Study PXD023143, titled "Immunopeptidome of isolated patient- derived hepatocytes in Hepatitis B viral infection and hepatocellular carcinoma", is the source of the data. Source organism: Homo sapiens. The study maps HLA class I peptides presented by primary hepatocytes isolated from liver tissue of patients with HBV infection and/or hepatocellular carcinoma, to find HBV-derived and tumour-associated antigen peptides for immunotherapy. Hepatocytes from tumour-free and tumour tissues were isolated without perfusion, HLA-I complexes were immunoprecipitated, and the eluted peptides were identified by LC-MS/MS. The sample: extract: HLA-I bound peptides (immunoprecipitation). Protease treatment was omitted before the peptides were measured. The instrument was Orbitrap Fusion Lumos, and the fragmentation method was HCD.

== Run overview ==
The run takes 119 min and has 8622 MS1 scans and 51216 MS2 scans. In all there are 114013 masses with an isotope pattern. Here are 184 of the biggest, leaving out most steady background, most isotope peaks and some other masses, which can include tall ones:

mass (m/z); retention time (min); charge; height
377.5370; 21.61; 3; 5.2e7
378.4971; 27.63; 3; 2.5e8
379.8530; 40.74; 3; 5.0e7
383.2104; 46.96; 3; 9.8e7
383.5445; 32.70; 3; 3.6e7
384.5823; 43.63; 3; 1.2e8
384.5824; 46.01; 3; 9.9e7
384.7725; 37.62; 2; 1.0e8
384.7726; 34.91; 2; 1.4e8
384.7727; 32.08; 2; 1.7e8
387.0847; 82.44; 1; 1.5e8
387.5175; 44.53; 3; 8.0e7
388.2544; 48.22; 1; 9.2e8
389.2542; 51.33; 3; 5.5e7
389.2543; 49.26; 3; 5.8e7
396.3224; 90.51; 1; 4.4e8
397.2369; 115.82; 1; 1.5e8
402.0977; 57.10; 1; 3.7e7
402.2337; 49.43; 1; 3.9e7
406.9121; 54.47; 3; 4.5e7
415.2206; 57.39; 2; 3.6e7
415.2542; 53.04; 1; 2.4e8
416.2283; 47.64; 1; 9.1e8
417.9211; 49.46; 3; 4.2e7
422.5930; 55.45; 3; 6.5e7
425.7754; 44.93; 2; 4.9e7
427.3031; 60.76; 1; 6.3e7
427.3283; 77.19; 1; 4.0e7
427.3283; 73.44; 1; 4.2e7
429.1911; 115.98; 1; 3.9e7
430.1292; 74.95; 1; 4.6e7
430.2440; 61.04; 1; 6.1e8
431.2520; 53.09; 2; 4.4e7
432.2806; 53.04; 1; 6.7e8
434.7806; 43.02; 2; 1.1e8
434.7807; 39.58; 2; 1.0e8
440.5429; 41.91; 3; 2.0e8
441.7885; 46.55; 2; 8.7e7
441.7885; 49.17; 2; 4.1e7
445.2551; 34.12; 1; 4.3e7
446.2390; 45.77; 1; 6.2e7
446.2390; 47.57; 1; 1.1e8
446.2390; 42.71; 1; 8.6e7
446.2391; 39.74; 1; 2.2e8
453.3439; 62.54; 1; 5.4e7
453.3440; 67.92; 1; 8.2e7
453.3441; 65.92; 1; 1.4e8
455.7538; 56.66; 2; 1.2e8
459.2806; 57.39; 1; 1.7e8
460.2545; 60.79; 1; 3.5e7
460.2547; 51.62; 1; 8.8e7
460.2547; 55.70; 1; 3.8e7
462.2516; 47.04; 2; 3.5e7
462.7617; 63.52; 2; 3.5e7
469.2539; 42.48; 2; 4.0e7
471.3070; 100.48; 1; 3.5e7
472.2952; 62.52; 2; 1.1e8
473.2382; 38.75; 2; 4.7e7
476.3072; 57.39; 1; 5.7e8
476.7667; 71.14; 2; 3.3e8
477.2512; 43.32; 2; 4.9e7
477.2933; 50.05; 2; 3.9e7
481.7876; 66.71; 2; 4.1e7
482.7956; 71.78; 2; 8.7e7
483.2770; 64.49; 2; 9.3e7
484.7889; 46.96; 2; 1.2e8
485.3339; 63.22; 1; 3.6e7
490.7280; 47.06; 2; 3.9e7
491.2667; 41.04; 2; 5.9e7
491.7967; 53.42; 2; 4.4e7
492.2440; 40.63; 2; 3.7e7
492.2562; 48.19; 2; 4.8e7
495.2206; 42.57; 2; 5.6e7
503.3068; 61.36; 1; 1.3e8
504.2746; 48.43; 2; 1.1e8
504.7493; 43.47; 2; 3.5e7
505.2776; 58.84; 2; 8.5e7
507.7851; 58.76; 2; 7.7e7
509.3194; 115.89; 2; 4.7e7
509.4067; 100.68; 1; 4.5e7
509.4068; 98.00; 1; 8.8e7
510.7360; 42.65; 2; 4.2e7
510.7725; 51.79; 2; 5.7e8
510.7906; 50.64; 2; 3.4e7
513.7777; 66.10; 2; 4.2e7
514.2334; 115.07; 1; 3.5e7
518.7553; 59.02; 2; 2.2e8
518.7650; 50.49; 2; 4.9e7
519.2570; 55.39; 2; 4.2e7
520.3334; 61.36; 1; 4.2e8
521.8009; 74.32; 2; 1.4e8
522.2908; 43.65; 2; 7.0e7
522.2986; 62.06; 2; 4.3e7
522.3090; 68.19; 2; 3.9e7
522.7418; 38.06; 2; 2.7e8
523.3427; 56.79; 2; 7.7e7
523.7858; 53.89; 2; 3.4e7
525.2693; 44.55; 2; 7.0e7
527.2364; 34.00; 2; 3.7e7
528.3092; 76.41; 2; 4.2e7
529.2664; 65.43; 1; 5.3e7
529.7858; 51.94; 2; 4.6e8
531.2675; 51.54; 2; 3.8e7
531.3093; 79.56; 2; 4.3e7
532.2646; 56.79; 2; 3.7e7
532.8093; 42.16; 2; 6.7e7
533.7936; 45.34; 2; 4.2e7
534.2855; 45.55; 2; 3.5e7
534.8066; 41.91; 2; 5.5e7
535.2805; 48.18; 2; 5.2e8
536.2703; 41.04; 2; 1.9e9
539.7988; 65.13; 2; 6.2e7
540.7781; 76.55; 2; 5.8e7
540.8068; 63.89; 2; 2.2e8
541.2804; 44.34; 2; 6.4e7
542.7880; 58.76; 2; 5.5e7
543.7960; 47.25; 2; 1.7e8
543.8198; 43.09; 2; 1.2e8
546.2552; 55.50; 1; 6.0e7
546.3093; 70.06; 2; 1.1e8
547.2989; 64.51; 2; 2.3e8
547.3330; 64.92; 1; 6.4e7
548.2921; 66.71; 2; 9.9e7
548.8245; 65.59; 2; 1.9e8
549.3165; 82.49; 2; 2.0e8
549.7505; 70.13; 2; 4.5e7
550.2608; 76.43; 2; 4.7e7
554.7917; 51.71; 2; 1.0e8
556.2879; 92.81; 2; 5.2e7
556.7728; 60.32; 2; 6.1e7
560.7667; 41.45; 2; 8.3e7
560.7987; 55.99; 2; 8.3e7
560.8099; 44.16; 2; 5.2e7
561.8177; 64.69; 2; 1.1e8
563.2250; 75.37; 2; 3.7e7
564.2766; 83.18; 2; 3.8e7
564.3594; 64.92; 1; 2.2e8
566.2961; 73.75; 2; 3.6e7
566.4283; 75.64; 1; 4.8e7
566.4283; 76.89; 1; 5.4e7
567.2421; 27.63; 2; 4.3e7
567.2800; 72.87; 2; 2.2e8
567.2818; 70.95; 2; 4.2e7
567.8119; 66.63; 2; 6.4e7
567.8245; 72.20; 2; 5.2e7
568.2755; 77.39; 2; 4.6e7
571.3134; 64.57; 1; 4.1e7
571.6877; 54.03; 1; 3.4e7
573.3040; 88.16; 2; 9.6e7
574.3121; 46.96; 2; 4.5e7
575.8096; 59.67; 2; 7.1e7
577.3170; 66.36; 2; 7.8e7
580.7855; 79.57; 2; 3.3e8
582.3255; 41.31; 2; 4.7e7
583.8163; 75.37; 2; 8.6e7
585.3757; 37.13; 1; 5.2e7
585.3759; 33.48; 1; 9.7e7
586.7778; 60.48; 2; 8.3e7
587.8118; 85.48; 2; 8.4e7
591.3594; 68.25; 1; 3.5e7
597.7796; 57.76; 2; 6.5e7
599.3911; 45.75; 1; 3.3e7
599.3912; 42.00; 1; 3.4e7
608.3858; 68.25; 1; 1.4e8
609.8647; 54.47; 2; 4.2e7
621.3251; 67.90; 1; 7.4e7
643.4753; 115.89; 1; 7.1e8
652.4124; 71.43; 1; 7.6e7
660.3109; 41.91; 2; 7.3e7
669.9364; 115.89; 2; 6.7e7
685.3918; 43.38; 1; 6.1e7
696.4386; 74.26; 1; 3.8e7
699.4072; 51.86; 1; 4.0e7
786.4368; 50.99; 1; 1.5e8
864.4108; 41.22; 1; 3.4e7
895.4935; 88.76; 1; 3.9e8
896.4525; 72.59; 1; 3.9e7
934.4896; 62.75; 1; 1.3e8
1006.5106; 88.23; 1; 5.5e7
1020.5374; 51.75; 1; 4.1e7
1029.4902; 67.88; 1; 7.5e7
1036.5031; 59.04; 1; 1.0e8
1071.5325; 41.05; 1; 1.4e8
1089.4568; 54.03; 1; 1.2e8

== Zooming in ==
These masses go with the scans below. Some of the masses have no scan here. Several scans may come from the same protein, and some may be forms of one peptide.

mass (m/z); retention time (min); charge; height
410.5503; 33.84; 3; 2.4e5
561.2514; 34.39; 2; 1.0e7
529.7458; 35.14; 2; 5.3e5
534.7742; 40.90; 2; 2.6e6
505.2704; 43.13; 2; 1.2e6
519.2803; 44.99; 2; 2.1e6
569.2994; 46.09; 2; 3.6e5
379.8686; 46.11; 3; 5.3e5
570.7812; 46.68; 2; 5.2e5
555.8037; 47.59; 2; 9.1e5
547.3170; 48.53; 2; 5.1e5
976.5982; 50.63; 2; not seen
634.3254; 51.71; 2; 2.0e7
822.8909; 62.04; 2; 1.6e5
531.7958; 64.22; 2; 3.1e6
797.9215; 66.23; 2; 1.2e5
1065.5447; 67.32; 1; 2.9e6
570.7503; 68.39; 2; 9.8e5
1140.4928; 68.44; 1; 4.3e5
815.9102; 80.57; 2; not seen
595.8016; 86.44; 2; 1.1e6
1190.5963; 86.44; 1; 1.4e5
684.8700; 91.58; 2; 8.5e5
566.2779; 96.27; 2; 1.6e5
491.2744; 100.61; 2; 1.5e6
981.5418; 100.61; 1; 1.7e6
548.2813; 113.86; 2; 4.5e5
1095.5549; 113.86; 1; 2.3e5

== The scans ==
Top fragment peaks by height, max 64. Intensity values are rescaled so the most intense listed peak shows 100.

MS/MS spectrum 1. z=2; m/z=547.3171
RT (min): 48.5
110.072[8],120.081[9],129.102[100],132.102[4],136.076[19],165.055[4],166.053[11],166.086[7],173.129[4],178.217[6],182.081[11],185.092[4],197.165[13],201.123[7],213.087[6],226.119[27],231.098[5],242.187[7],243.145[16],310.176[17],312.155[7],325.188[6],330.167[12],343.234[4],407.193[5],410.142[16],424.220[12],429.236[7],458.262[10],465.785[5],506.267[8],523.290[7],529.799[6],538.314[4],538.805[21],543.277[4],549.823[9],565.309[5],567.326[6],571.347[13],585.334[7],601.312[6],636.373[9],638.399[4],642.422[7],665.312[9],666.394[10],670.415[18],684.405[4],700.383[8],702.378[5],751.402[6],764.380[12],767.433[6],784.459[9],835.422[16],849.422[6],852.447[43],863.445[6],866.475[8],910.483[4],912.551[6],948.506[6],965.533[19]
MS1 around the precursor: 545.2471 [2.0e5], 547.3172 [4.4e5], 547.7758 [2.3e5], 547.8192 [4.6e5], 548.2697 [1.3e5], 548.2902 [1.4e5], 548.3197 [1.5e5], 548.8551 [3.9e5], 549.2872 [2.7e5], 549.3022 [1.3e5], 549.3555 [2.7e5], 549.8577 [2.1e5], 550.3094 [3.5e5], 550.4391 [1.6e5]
Interpretation: KITDIVNKY
Confidence in the match: near certain
Protein: Ral GTPase-activating protein subunit beta (RALGAPB, Q86X10)
Assignments: 182.081: y1; 310.176: y2; 424.220: y3; 523.290: y4; 636.373: y5; 751.402: y6; 852.447: y7; 965.533: y8; 242.187: b2; 343.234: b3; 458.262: b4; 571.347: b5; 670.415: b6; 784.459: b7; 912.551: b8; 407.193: y3-NH3; 506.267: y4-NH3; 835.422: y7-NH3; 948.506: y8-NH3; 767.433: b7-NH3; 642.422: a6; 538.314: prec-H2O++; 538.805: prec-NH3++; 243.145: internal NK; 312.155: internal ITD-H2O; 330.167: internal ITD; 429.236: internal TDIV; 136.076: Y immonium

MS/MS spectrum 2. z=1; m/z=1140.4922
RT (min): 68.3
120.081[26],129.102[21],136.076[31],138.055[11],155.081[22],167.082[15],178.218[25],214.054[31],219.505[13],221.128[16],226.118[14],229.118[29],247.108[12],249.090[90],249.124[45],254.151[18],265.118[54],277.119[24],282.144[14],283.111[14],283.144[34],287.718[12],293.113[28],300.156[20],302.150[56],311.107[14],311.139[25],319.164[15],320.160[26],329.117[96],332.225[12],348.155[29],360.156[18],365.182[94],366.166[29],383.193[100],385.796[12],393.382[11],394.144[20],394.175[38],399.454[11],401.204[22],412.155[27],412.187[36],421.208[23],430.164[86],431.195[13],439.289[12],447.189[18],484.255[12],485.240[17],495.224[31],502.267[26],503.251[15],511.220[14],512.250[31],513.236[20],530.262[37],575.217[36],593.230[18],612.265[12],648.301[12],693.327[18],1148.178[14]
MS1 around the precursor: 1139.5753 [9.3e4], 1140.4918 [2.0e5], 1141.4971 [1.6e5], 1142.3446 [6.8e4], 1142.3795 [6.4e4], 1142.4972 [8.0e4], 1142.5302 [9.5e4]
Interpretation: EVATFYTM(ox)Y
Confidence in the match: near certain
Protein: NADH dehydrogenase [ubiquinone] flavoprotein 2, mitochondrial (NDUFV2, P19404)
Assignments: 329.117: y2; 430.164: y3; 593.230: y4; 229.118: b2; 300.156: b3; 401.204: b4; 265.118: y2-CH4SO; 311.107: y2-H2O; 366.166: y3-CH4SO; 412.155: y3-H2O; 575.217: y4-H2O; 383.193: b4-H2O; 530.262: b5-H2O; 693.327: b6-H2O; 302.150: internal ATF-H2O; 320.160: internal ATF; 394.175: internal TFY-H2O; 412.187: internal TFY; 513.236: internal TFYT; 120.081: F immonium; 136.076: Y immonium

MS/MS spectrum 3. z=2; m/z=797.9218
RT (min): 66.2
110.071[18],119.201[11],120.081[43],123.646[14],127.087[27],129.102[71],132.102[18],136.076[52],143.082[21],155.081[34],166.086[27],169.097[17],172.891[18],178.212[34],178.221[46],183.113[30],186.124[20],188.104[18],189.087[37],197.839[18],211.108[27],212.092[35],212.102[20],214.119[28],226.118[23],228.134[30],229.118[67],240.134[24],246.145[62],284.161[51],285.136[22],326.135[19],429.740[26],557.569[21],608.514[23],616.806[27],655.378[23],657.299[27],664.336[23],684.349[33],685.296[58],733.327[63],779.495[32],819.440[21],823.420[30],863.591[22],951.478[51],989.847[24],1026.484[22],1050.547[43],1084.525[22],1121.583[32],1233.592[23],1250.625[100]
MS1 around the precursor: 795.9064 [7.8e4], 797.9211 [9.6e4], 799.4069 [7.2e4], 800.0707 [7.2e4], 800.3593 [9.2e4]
Interpretation: TSLETYKQVAEVNL
Confidence in the match: near certain
Protein: D-beta-hydroxybutyrate dehydrogenase, mitochondrial (BDH1, Q02338)
Assignments: 132.102: y1; 246.145: y2; 189.087: b2; 823.420: b7; 951.478: b8; 1050.547: b9; 1121.583: b10; 1250.625: b11; 228.134: y2-H2O; 229.118: y2-NH3; 284.161: b3-H2O; 1233.592: b11-NH3; 616.806: b11-H2O++; 136.076: Y immonium

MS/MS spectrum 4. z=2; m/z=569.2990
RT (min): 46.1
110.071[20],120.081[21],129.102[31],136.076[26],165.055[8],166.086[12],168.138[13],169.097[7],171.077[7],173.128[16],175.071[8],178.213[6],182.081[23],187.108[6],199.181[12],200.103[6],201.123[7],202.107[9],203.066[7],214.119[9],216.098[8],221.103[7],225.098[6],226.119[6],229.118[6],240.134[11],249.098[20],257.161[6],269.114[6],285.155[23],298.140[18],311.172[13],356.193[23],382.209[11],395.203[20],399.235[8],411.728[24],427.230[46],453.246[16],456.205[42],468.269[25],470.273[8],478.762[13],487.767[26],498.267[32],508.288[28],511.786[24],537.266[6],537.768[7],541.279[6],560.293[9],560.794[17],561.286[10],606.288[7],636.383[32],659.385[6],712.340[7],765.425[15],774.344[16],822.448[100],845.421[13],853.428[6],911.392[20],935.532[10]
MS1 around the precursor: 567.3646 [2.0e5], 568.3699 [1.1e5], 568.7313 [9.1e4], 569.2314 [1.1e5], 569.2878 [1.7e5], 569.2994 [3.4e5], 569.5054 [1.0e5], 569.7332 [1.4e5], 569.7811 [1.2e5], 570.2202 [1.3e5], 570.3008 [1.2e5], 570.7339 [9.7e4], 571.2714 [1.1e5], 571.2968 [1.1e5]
Interpretation: DSIGEKLGRY
Confidence in the match: near certain
Protein: Protein MON2 homolog (MON2, Q7Z3U7)
Assignments: 182.081: y1; 395.203: y3; 508.288: y4; 636.383: y5; 765.425: y6; 822.448: y7; 411.728: y7++; 935.532: y8; 468.269: y8++; 511.786: y9++; 203.066: b2; 478.762: b9++; 298.140: b3-H2O; 175.071: a2; 560.293: prec-H2O++; 136.076: Y immonium

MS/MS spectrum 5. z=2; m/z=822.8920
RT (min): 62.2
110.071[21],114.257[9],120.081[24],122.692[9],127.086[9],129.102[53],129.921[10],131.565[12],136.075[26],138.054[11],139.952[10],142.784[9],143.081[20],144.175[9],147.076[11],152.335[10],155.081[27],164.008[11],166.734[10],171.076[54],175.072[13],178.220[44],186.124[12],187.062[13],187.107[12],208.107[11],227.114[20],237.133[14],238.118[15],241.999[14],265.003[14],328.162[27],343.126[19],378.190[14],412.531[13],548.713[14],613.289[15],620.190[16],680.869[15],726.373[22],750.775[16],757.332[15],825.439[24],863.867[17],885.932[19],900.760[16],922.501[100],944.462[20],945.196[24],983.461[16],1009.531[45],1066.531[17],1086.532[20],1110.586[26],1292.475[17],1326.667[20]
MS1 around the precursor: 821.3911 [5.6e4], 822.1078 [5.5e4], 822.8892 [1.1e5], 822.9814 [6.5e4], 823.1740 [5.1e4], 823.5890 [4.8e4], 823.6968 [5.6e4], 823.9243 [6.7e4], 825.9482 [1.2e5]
Interpretation: SSGSTDTSPVIDAVTHA
Confidence in the match: near certain
Protein: D-beta-hydroxybutyrate dehydrogenase, mitochondrial (BDH1, Q02338)
Assignments: 227.114: y2; 328.162: y3; 613.289: y6; 726.373: y7; 825.439: y8; 922.501: y9; 1009.531: y10; 1110.586: y11; 1326.667: y13; 175.072: b2; 147.076: a2; 110.071: H immonium

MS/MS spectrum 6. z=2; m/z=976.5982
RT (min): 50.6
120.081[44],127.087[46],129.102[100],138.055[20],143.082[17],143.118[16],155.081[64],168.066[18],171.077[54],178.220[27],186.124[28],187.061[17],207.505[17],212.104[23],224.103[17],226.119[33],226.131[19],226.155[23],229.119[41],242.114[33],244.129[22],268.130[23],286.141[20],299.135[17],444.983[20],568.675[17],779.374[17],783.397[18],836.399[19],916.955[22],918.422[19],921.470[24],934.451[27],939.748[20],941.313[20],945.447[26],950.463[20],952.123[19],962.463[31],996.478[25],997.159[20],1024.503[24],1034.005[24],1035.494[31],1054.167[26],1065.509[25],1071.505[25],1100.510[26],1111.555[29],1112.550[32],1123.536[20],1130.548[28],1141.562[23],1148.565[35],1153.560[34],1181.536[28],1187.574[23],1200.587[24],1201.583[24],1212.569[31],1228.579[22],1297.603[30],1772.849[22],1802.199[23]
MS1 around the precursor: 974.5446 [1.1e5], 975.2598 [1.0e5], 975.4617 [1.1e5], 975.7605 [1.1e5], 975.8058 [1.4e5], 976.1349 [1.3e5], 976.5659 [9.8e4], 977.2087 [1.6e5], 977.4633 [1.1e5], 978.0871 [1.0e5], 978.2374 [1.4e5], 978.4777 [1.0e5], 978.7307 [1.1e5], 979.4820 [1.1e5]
Interpretation: not identified

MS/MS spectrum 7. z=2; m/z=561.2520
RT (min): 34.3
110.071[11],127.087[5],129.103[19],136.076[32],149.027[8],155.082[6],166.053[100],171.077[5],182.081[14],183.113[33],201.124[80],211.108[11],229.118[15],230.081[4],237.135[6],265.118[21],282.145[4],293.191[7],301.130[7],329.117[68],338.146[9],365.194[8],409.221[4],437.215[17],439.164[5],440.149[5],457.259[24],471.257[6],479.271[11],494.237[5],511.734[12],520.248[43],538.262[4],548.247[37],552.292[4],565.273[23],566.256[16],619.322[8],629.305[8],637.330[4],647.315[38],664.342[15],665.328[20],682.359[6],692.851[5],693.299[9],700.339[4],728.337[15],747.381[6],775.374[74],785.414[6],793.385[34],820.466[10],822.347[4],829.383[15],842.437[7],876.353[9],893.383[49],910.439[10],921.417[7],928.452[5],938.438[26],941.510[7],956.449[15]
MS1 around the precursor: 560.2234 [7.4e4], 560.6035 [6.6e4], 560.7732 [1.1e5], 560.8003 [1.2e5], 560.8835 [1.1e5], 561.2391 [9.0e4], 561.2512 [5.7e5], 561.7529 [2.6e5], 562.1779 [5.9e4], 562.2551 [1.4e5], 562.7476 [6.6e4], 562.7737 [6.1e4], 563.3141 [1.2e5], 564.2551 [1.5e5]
Interpretation: EVAEHVQYM(ox)
Confidence in the match: near certain
Protein: Geminin (GMNN, O75496)
Assignments: 166.053: y1; 329.117: y2; 693.299: y5; 822.347: y6; 893.383: y7; 229.118: b2; 566.256: b5; 665.328: b6; 793.385: b7; 956.449: b8; 265.118: y2-CH4SO; 439.164: y3-H2O; 440.149: y3-NH3; 629.305: y5-CH4SO; 829.383: y7-CH4SO; 876.353: y7-NH3; 211.108: b2-H2O; 282.145: b3-H2O; 548.247: b5-H2O; 647.315: b6-H2O; 775.374: b7-H2O; 938.438: b8-H2O; 201.124: a2; 538.262: a5; 637.330: a6; 928.452: a8; 237.135: internal HV; 338.146: internal AEH; 365.194: internal HVQ; 437.215: internal VAEH; 494.237: internal EHVQ; 110.071: H immonium; 136.076: Y immonium

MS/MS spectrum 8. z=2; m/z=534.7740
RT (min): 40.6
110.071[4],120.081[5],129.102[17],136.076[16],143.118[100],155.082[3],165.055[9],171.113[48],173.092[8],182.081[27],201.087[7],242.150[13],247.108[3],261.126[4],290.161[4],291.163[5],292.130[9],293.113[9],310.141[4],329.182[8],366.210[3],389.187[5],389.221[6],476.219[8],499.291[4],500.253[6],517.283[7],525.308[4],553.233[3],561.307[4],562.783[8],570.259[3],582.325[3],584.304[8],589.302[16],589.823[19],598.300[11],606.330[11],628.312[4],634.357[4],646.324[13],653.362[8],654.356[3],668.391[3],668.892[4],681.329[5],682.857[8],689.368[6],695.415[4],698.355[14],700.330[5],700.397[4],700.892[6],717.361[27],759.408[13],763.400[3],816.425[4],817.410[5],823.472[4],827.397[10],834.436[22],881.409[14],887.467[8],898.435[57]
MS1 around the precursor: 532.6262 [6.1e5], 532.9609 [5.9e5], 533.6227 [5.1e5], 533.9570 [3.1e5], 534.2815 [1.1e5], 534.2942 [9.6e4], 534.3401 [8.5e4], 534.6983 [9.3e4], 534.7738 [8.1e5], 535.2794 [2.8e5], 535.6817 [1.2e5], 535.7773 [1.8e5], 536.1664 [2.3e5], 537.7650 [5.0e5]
Interpretation: AVAEKM(ox)LQY
Confidence in the match: near certain
Protein: StAR-related lipid transfer protein 5 (STARD5, Q9NSY2)
Assignments: 182.081: y1; 310.141: y2; 570.259: y4; 698.355: y5; 827.397: y6; 898.435: y7; 171.113: b2; 242.150: b3; 499.291: b5; 646.324: b6; 759.408: b7; 887.467: b8; 292.130: y2-H2O; 293.113: y2-NH3; 553.233: y4-NH3; 634.357: y5-CH4SO; 681.329: y5-NH3; 763.400: y6-CH4SO; 834.436: y7-CH4SO; 881.409: y7-NH3; 582.325: b6-CH4SO; 628.312: b6-H2O; 695.415: b7-CH4SO; 823.472: b8-CH4SO; 143.118: a2; 173.092: internal AE-CO; 201.087: internal AE; 261.126: internal M(ox)L; 329.182: internal AEK; 389.187: internal M(ox)LQ; 389.221: internal KM(ox)L; 476.219: internal AEKM(ox); 517.283: internal KM(ox)LQ; 136.076: Y immonium

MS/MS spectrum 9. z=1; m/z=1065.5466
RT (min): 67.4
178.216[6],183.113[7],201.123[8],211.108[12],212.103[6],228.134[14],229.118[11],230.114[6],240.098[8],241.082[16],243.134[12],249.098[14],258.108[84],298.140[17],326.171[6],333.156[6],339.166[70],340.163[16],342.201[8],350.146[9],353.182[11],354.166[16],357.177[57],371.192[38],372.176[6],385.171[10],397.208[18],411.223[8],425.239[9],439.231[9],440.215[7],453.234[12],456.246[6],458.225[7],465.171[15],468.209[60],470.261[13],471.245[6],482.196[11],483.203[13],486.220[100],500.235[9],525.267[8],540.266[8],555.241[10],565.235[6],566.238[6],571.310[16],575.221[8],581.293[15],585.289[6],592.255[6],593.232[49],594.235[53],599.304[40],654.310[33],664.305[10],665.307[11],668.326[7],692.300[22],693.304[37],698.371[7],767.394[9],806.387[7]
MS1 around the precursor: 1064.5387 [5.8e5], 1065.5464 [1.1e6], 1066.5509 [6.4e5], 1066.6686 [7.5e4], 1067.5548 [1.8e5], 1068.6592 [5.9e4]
Interpretation: EVQEIVSVY
Confidence in the match: near certain
Protein: Protein sel-1 homolog 3 (SEL1L3, Q68CR1)
Assignments: 229.118: b2; 357.177: b3; 486.220: b4; 599.304: b5; 698.371: b6; 468.209: b4-H2O; 581.293: b5-H2O; 767.394: b7-H2O; 201.123: a2; 458.225: a4; 571.310: a5; 342.201: internal EIV; 353.182: internal QEI-H2O; 371.192: internal QEI; 470.261: internal VQEI

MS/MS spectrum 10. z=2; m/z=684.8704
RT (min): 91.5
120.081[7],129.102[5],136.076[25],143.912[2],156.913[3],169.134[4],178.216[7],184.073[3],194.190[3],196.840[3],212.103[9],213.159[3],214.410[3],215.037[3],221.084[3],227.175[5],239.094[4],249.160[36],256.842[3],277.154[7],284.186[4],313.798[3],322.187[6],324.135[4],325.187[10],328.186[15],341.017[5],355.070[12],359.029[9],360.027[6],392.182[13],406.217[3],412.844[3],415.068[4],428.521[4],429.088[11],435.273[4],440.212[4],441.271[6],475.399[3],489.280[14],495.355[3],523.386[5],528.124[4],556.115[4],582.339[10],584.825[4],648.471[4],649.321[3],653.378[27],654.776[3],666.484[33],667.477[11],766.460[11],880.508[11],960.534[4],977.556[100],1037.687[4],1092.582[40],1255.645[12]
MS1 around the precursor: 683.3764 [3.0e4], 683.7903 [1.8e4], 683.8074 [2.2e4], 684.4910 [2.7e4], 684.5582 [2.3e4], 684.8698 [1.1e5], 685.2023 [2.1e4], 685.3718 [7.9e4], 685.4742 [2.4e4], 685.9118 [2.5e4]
Interpretation: IYDPNLAFLRF
Confidence in the match: near certain
Protein: 1-phosphatidylinositol 4,5-bisphosphate phosphodiesterase gamma-2 (PLCG2, P16885)
Assignments: 322.187: y2; 435.273: y3; 582.339: y4; 653.378: y5; 766.460: y6; 880.508: y7; 977.556: y8; 489.280: y8++; 1092.582: y9; 1255.645: y10; 277.154: b2; 392.182: b3; 960.534: y8-NH3; 249.160: a2; 212.103: internal PN; 325.187: internal PNL; 440.212: internal DPNL; 120.081: F immonium; 136.076: Y immonium

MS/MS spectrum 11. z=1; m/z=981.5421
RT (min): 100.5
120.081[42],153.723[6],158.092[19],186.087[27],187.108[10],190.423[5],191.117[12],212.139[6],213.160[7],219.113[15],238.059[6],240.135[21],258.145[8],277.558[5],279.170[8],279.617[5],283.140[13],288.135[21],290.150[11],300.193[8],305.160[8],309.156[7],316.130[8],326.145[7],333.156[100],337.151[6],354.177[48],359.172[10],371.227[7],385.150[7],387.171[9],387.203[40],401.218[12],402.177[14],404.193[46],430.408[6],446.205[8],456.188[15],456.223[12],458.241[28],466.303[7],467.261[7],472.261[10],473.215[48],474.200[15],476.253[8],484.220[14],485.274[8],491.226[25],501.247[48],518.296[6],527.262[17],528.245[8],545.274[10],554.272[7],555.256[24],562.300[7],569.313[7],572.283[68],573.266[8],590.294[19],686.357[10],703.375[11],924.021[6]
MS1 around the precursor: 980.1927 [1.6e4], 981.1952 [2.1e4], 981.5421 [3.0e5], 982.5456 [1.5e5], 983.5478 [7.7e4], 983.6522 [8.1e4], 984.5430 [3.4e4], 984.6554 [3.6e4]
Interpretation: NAFASVILF
Confidence in the match: near certain
Protein: Elongation factor 1-gamma (EEF1G, P26641)
Assignments: 279.170: y2; 186.087: b2; 333.156: b3; 404.193: b4; 491.226: b5; 590.294: b6; 703.375: b7; 473.215: b5-H2O; 474.200: b5-NH3; 572.283: b6-H2O; 573.266: b6-NH3; 686.357: b7-NH3; 158.092: a2; 305.160: a3; 562.300: a6; 187.108: internal SV; 191.117: internal AF-CO; 213.160: internal VI; 219.113: internal AF; 240.135: internal ASV-H2O; 258.145: internal ASV; 290.150: internal AFA; 300.193: internal SVI; 371.227: internal ASVI; 120.081: F immonium

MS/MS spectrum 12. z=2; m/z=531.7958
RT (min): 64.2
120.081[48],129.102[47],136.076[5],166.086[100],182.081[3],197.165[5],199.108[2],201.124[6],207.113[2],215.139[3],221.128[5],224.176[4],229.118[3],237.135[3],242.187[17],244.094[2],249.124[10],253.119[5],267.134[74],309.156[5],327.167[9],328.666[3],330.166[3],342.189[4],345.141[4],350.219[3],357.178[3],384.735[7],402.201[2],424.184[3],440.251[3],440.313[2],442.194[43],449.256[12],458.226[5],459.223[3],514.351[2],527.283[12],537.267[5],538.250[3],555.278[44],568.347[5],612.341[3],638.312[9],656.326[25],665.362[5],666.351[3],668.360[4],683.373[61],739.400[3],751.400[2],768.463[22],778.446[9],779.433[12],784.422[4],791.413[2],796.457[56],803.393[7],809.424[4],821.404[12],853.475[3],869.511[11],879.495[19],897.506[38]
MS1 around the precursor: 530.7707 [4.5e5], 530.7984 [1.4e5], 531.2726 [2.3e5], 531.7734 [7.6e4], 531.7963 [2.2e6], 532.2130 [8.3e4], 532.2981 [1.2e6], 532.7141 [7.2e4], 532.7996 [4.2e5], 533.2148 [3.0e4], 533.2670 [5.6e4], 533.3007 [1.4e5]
Interpretation: KLPDIQTTF
Confidence in the match: toss-up
Protein: Putative protein C3P1 (C3P1, Q6ZMU1), if the peptide is right
Assignments: 166.086: y1; 267.134: y2; 821.404: y7; 242.187: b2; 796.457: b7; 897.506: b8; 449.256: b8++; 249.124: y2-H2O; 803.393: y7-H2O; 224.176: b2-H2O; 778.446: b7-H2O; 779.433: b7-NH3; 879.495: b8-H2O; 440.251: b8-H2O++; 768.463: a7; 869.511: a8; 201.124: internal DI-CO; 229.118: internal DI; 357.178: internal DIQ; 458.226: internal DIQT; 555.278: internal PDIQT; 656.326: internal PDIQTT; 120.081: F immonium

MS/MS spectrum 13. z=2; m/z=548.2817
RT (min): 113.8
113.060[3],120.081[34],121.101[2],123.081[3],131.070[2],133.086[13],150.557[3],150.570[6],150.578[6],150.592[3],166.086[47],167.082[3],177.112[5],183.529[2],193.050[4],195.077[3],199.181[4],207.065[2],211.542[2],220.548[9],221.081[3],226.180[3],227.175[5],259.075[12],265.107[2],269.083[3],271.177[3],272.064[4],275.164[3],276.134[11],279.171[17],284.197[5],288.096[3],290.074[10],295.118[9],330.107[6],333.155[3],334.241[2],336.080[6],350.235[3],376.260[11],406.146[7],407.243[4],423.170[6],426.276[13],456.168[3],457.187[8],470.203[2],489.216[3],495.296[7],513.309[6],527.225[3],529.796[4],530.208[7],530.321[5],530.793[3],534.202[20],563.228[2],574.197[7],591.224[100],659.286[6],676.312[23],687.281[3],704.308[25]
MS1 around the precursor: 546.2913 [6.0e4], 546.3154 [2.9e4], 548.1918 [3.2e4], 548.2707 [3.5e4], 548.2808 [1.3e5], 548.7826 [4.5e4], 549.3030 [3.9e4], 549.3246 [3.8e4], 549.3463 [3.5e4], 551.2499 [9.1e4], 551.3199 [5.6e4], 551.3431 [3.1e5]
Interpretation: (pyro)-QM(ox)FQGIILF
Confidence in the match: near certain
Protein: Signal peptidase complex subunit 1 (SPCS1, Q9Y6A9)
Assignments: 166.086: y1; 279.171: y2; 259.075: b2; 406.146: b3; 534.202: b4; 591.224: b5; 704.308: b6; 195.077: b2-CH4SO; 470.203: b4-CH4SO; 527.225: b5-CH4SO; 574.197: b5-NH3; 687.281: b6-NH3; 563.228: a5; 676.312: a6; 199.181: internal II-CO; 227.175: internal II; 276.134: internal FQ; 284.197: internal GII; 333.155: internal FQG; 423.170: internal M(ox)FQ; 120.081: F immonium

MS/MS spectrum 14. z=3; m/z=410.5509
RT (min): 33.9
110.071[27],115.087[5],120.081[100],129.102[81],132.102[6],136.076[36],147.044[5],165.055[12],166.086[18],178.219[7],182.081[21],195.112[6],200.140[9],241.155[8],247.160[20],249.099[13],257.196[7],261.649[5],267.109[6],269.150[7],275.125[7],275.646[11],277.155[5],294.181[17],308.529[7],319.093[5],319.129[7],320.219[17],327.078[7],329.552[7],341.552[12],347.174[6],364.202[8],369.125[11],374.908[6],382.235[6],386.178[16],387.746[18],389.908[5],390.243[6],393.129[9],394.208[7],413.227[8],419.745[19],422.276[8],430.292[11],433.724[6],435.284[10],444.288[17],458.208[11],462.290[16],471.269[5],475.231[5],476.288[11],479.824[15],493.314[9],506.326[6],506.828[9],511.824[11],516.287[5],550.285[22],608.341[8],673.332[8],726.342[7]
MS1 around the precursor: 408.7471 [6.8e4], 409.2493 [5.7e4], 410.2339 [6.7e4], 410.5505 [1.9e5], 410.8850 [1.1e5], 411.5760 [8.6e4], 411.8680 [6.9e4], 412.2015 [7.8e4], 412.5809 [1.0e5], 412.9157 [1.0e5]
Interpretation: KM(ox)AQFDAKKF
Confidence in the match: near certain
Protein: Elongation factor 1-gamma (EEF1G, P26641)
Assignments: 166.086: y1; 294.181: y2; 422.276: y3; 493.314: y4; 247.160: y4++; 608.341: y5; 347.174: b3; 475.231: b4; 277.155: y2-NH3; 476.288: y4-NH3; 433.724: y7-NH3++; 458.208: b4-NH3; 673.332: b6-CH4SO; 120.081: F immonium

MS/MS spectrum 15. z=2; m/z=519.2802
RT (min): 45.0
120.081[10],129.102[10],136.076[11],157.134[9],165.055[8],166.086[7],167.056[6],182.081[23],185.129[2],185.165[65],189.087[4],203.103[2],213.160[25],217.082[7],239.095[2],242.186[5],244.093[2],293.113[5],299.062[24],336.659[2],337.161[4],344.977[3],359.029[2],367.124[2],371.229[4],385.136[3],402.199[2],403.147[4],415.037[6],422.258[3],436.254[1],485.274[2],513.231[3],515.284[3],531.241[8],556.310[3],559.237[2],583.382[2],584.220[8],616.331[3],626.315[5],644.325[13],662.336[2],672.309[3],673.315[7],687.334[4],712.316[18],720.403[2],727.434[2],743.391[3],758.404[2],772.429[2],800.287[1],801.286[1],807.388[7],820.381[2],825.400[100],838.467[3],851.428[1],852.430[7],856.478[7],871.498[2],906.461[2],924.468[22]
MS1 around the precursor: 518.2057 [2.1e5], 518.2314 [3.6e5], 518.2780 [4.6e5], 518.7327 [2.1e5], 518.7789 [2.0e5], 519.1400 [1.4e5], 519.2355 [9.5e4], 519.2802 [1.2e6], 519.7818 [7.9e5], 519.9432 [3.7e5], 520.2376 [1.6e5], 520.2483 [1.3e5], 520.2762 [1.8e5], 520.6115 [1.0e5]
Interpretation: IVLKEGSEY
Confidence in the match: near certain
Protein: Rho GDP-dissociation inhibitor 2 (ARHGDIB, P52566)
Assignments: 182.081: y1; 584.220: y5; 712.316: y6; 825.400: y7; 924.468: y8; 213.160: b2; 583.382: b5; 727.434: b7; 856.478: b8; 293.113: y2-H2O; 807.388: y7-H2O; 906.461: y8-H2O; 838.467: b8-H2O; 185.165: a2; 189.087: internal SE-CO; 217.082: internal SE; 242.186: internal LK; 371.229: internal LKE; 402.199: internal KEGS; 403.147: internal EGSE; 136.076: Y immonium

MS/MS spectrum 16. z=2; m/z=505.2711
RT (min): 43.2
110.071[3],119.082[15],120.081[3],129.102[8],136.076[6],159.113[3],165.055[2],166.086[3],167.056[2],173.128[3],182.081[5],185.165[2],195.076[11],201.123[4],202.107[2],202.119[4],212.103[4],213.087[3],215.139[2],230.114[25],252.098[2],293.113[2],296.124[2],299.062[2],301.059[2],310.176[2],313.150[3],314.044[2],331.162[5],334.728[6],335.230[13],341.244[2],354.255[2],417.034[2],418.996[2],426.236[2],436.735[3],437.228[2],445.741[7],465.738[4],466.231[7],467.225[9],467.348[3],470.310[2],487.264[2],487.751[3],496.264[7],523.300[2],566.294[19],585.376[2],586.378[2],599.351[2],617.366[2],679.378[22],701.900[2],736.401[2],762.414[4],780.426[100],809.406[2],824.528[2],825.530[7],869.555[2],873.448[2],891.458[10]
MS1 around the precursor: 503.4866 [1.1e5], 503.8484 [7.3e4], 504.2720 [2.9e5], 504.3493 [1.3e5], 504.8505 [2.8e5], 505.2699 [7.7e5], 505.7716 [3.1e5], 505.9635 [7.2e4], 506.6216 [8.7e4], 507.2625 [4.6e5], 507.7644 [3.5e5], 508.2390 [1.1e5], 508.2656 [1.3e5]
Interpretation: TQTLVREY
Confidence in the match: near certain
Protein: Elongation factor 1-gamma (EEF1G, P26641)
Assignments: 182.081: y1; 467.225: y3; 566.294: y4; 679.378: y5; 780.426: y6; 230.114: b2; 331.162: b3; 293.113: y2-H2O; 762.414: y6-H2O; 891.458: y7-NH3; 445.741: y7-H2O++; 212.103: b2-H2O; 213.087: b2-NH3; 313.150: b3-H2O; 426.236: b4-H2O; 202.119: a2; 496.264: prec-H2O++; 215.139: internal TL; 470.310: internal TLVR; 136.076: Y immonium

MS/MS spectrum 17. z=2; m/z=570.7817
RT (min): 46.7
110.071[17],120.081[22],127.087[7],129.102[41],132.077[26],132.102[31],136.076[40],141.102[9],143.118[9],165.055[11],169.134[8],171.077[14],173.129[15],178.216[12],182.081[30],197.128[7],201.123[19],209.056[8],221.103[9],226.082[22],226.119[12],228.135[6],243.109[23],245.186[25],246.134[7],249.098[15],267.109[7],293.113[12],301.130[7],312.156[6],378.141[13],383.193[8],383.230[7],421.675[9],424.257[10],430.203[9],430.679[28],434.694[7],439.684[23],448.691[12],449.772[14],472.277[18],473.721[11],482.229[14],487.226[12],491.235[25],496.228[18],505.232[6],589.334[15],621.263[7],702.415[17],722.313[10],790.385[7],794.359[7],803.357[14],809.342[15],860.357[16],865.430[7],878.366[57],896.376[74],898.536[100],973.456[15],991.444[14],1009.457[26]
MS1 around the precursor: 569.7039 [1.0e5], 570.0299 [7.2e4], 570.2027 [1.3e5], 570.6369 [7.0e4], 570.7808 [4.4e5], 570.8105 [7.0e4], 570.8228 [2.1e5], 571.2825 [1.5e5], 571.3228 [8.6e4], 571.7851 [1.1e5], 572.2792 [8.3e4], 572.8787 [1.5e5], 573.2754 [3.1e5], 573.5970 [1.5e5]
Interpretation: (pyro)-QHEKDTSSLL
Confidence in the match: near certain
Protein: RUN and FYVE domain-containing protein 1 (RUFY1, Q96T51)
Assignments: 132.102: y1; 245.186: y2; 249.098: b2; 378.141: b3; 621.263: b5; 722.313: b6; 809.342: b7; 896.376: b8; 448.691: b8++; 1009.457: b9; 505.232: b9++; 878.366: b8-H2O; 439.684: b8-H2O++; 991.444: b9-H2O; 496.228: b9-H2O++; 221.103: a2; 110.071: H immonium

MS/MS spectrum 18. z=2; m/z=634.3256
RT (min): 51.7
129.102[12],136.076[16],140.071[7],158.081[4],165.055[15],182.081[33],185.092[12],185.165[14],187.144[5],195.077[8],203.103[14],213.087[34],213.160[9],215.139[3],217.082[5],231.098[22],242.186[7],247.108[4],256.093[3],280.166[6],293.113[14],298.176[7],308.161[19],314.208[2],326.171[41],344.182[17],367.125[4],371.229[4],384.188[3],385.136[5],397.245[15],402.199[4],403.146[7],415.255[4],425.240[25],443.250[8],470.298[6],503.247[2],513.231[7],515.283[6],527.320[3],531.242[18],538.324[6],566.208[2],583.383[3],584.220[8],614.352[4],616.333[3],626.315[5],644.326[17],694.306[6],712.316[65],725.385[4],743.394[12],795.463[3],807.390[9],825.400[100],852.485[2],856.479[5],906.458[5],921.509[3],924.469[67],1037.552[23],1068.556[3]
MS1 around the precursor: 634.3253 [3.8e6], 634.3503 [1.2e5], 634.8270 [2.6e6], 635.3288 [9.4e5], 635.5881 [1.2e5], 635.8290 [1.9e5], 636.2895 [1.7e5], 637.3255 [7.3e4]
Compared with scan 15, the neutral mass is about 230.09 Da heavier. Shared peaks include scan 15's y1, y5, y6, y7 and y8. Shifted by that mass: that scan's b2 to 443.250 (b4 here).
Interpretation: ETIVLKEGSEY
Confidence in the match: near certain
Protein: Rho GDP-dissociation inhibitor 2 (ARHGDIB, P52566)
Assignments: 182.081: y1; 584.220: y5; 712.316: y6; 825.400: y7; 924.469: y8; 1037.552: y9; 231.098: b2; 344.182: b3; 443.250: b4; 293.113: y2-H2O; 566.208: y5-H2O; 694.306: y6-H2O; 807.390: y7-H2O; 906.458: y8-H2O; 213.087: b2-H2O; 326.171: b3-H2O; 425.240: b4-H2O; 538.324: b5-H2O; 795.463: b7-H2O; 852.485: b8-H2O; 1068.556: b10-H2O; 203.103: a2; 415.255: a4; 185.165: internal IV-CO; 187.144: internal TI-CO; 213.160: internal IV; 215.139: internal TI; 217.082: internal SE; 242.186: internal LK; 314.208: internal TIV; 371.229: internal LKE; 402.199: internal KEGS; 403.146: internal EGSE; 470.298: internal VLKE; 136.076: Y immonium

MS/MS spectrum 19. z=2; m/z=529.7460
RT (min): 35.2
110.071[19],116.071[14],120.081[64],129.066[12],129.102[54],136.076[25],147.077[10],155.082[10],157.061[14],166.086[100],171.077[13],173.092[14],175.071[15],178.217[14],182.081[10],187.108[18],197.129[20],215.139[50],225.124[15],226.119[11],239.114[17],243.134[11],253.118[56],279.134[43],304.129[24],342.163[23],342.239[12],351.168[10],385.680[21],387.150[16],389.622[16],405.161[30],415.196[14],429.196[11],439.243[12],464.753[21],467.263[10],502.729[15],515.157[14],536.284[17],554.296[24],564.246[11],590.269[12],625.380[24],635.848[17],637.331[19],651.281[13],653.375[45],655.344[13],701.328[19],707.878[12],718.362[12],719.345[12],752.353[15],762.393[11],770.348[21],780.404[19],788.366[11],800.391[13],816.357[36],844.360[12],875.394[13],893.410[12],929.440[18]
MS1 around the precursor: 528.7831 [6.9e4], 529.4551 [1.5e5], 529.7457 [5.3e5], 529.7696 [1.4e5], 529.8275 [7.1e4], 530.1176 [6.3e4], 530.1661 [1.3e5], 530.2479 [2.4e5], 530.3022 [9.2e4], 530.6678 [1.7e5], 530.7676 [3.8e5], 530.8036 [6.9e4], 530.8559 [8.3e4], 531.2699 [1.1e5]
Interpretation: ELKNSM(ox)SSF
Confidence in the match: near certain
Protein: TBC1 domain family member 2B (TBC1D2B, Q9UPU7)
Assignments: 166.086: y1; 253.118: y2; 816.357: y7; 929.440: y8; 243.134: b2; 719.345: b6; 893.410: b8; 752.353: y7-CH4SO; 225.124: b2-H2O; 467.263: b4-H2O; 554.296: b5-H2O; 655.344: b6-CH4SO; 701.328: b6-H2O; 351.168: b6-H2O++; 788.366: b7-H2O; 875.394: b8-H2O; 215.139: a2; 120.081: F immonium

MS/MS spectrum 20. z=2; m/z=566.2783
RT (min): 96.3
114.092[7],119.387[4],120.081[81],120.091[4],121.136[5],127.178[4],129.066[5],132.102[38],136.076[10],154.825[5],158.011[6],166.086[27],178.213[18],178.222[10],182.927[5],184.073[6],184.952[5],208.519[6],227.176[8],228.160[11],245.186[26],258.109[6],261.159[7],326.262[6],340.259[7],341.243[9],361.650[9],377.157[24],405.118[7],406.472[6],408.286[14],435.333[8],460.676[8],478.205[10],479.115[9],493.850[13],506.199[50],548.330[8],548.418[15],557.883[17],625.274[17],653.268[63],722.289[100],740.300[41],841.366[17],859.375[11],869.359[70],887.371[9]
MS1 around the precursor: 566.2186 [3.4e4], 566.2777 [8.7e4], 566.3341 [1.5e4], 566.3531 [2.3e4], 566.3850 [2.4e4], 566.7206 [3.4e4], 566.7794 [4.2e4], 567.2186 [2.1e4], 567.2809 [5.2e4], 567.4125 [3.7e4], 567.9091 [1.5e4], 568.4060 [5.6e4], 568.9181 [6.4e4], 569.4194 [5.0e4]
Interpretation: (pyro)-QHQEFSFLL
Confidence in the match: near certain
Protein: Protein MON2 homolog (MON2, Q7Z3U7)
Assignments: 132.102: y1; 245.186: y2; 377.157: b3; 506.199: b4; 653.268: b5; 740.300: b6; 887.371: b7; 114.092: y1-H2O; 227.176: y2-H2O; 722.289: b6-H2O; 361.650: b6-H2O++; 869.359: b7-H2O; 478.205: a4; 625.274: a5; 859.375: a7; 258.109: internal QE; 261.159: internal FL; 120.081: F immonium

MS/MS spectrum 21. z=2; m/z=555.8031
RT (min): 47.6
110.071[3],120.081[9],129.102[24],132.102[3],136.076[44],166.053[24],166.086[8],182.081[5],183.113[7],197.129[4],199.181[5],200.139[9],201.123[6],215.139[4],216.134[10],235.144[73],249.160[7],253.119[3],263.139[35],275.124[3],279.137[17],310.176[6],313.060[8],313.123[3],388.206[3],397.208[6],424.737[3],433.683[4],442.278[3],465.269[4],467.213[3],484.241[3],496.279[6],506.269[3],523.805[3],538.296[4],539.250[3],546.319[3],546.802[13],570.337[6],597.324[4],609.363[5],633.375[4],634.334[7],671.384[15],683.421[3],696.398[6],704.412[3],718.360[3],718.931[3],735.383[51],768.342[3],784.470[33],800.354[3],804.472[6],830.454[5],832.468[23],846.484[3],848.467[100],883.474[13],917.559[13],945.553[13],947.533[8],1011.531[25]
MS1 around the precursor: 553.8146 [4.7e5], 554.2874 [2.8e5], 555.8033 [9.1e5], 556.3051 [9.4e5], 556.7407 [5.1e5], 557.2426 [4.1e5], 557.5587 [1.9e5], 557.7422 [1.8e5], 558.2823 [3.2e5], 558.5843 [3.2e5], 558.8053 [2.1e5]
Interpretation: VYITRAQLM(ox)
Confidence in the match: near certain
Protein: Nucleus accumbens-associated protein 1 (NACC1, Q96RE7)
Assignments: 166.053: y1; 279.137: y2; 634.334: y5; 735.383: y6; 848.467: y7; 424.737: y7++; 1011.531: y8; 506.269: y8++; 263.139: b2; 633.375: b5; 704.412: b6; 832.468: b7; 945.553: b8; 215.139: y2-CH4SO; 570.337: y5-CH4SO; 671.384: y6-CH4SO; 718.360: y6-NH3; 784.470: y7-CH4SO; 830.454: y7-H2O; 947.533: y8-CH4SO; 235.144: a2; 804.472: a7; 917.559: a8; 523.805: prec-CH4SO++; 546.802: prec-H2O++; 442.278: internal ITRA; 136.076: Y immonium

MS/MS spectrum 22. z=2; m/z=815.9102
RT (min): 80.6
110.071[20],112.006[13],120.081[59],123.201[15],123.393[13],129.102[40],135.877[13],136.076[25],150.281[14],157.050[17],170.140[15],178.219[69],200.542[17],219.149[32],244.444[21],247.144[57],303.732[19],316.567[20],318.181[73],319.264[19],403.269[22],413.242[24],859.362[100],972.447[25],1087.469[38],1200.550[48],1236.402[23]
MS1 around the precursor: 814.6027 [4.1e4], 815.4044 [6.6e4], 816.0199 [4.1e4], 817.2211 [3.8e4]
Interpretation: FVAILDLPEGEHQY
Confidence in the match: very likely
Protein: 5'-AMP-activated protein kinase subunit beta-1 (PRKAB1, Q9Y478) (or a close relative)
Assignments: 859.362: y7; 972.447: y8; 1087.469: y9; 1200.550: y10; 247.144: b2; 318.181: b3; 219.149: a2; 413.242: internal AILD; 110.071: H immonium; 120.081: F immonium; 136.076: Y immonium

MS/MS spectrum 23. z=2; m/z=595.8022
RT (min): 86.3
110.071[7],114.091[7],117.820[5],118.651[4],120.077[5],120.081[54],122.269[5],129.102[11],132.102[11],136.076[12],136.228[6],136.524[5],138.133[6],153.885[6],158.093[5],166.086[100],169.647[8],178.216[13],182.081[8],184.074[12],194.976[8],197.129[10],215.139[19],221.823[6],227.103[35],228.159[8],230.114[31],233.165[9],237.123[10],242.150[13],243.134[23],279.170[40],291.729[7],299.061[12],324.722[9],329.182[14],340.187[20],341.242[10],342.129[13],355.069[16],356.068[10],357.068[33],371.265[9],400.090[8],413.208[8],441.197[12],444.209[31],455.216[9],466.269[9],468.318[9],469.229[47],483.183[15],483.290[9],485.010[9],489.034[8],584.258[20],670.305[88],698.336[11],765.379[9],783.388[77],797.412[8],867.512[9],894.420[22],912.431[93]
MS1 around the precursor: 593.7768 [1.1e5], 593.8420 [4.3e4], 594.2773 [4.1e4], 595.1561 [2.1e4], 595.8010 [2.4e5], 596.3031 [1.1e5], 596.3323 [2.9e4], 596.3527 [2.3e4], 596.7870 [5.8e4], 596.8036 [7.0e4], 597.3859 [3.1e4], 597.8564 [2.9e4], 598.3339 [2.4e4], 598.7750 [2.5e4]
Interpretation: TQVDPEIELF
Confidence in the match: near certain
Protein: Chloride intracellular channel protein 2 (CLIC2, O15247)
Assignments: 166.086: y1; 279.170: y2; 230.114: b2; 329.182: b3; 444.209: b4; 670.305: b6; 783.388: b7; 912.431: b8; 765.379: b7-H2O; 894.420: b8-H2O; 215.139: internal EI-CO; 227.103: internal PE; 243.134: internal EI; 340.187: internal PEI; 342.129: internal DPE; 441.197: internal VDPE; 455.216: internal DPEI; 469.229: internal PEIE; 120.081: F immonium

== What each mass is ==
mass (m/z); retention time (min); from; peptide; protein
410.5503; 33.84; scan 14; KM(ox)AQFDAKKF; EEF1G
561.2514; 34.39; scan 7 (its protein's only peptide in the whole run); EVAEHVQYM(ox); GMNN (rests on one peptide)
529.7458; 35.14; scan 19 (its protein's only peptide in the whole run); ELKNSM(ox)SSF; TBC1D2B (rests on one peptide)
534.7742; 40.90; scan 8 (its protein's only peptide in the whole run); AVAEKM(ox)LQY; STARD5 (rests on one peptide)
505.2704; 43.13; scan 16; TQTLVREY; EEF1G
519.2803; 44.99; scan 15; IVLKEGSEY; ARHGDIB
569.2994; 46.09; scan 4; DSIGEKLGRY; MON2
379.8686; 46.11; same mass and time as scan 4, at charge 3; DSIGEKLGRY; MON2
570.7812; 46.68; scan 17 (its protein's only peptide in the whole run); (pyro)-QHEKDTSSLL; RUFY1 (rests on one peptide)
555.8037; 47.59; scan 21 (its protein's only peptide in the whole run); VYITRAQLM(ox); NACC1 (rests on one peptide)
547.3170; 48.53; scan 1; KITDIVNKY; RALGAPB
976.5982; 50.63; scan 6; unlabelled; -
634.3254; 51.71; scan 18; ETIVLKEGSEY; ARHGDIB
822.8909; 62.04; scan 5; SSGSTDTSPVIDAVTHA; BDH1
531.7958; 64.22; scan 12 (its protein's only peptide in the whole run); KLPDIQTTF (uncertain); C3P1, if the peptide is right (rests on one peptide)
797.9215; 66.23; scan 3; TSLETYKQVAEVNL; BDH1
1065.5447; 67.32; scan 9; EVQEIVSVY; SEL1L3
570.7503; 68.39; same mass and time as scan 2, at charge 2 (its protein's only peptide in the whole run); EVATFYTM(ox)Y; NDUFV2 (rests on one peptide)
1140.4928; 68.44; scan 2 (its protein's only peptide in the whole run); EVATFYTM(ox)Y; NDUFV2 (rests on one peptide)
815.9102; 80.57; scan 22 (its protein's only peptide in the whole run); FVAILDLPEGEHQY; PRKAB1 (or a close relative) (rests on one peptide)
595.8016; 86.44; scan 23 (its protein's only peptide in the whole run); TQVDPEIELF; CLIC2 (rests on one peptide)
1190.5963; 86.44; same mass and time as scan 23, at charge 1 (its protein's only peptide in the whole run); TQVDPEIELF; CLIC2 (rests on one peptide)
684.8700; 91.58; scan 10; IYDPNLAFLRF; PLCG2
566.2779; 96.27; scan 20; (pyro)-QHQEFSFLL; MON2
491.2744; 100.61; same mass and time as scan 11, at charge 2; NAFASVILF; EEF1G
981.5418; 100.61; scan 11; NAFASVILF; EEF1G
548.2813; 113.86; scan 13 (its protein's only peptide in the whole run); (pyro)-QM(ox)FQGIILF; SPCS1 (rests on one peptide)
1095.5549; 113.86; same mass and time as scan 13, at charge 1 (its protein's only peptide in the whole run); (pyro)-QM(ox)FQGIILF; SPCS1 (rests on one peptide)

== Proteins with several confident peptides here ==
- Scans 3 and 5: 2 peptides of D-beta-hydroxybutyrate dehydrogenase, mitochondrial (BDH1, Q02338). These scans cover residues 156-169 and 289-305 of its 343 residues.
- Scans 4 and 20: 2 peptides of Protein MON2 homolog (MON2, Q7Z3U7). These scans cover residues 263-271 and 1213-1222 of its 1717 residues.
- Scans 11, 14 and 16: 3 peptides of Elongation factor 1-gamma (EEF1G, P26641). These scans cover residues 212-221, 355-363 and 409-416 of its 437 residues.
- Scans 15 and 18: 2 peptides of Rho GDP-dissociation inhibitor 2 (ARHGDIB, P52566). These scans cover residues 97-107 of its 201 residues.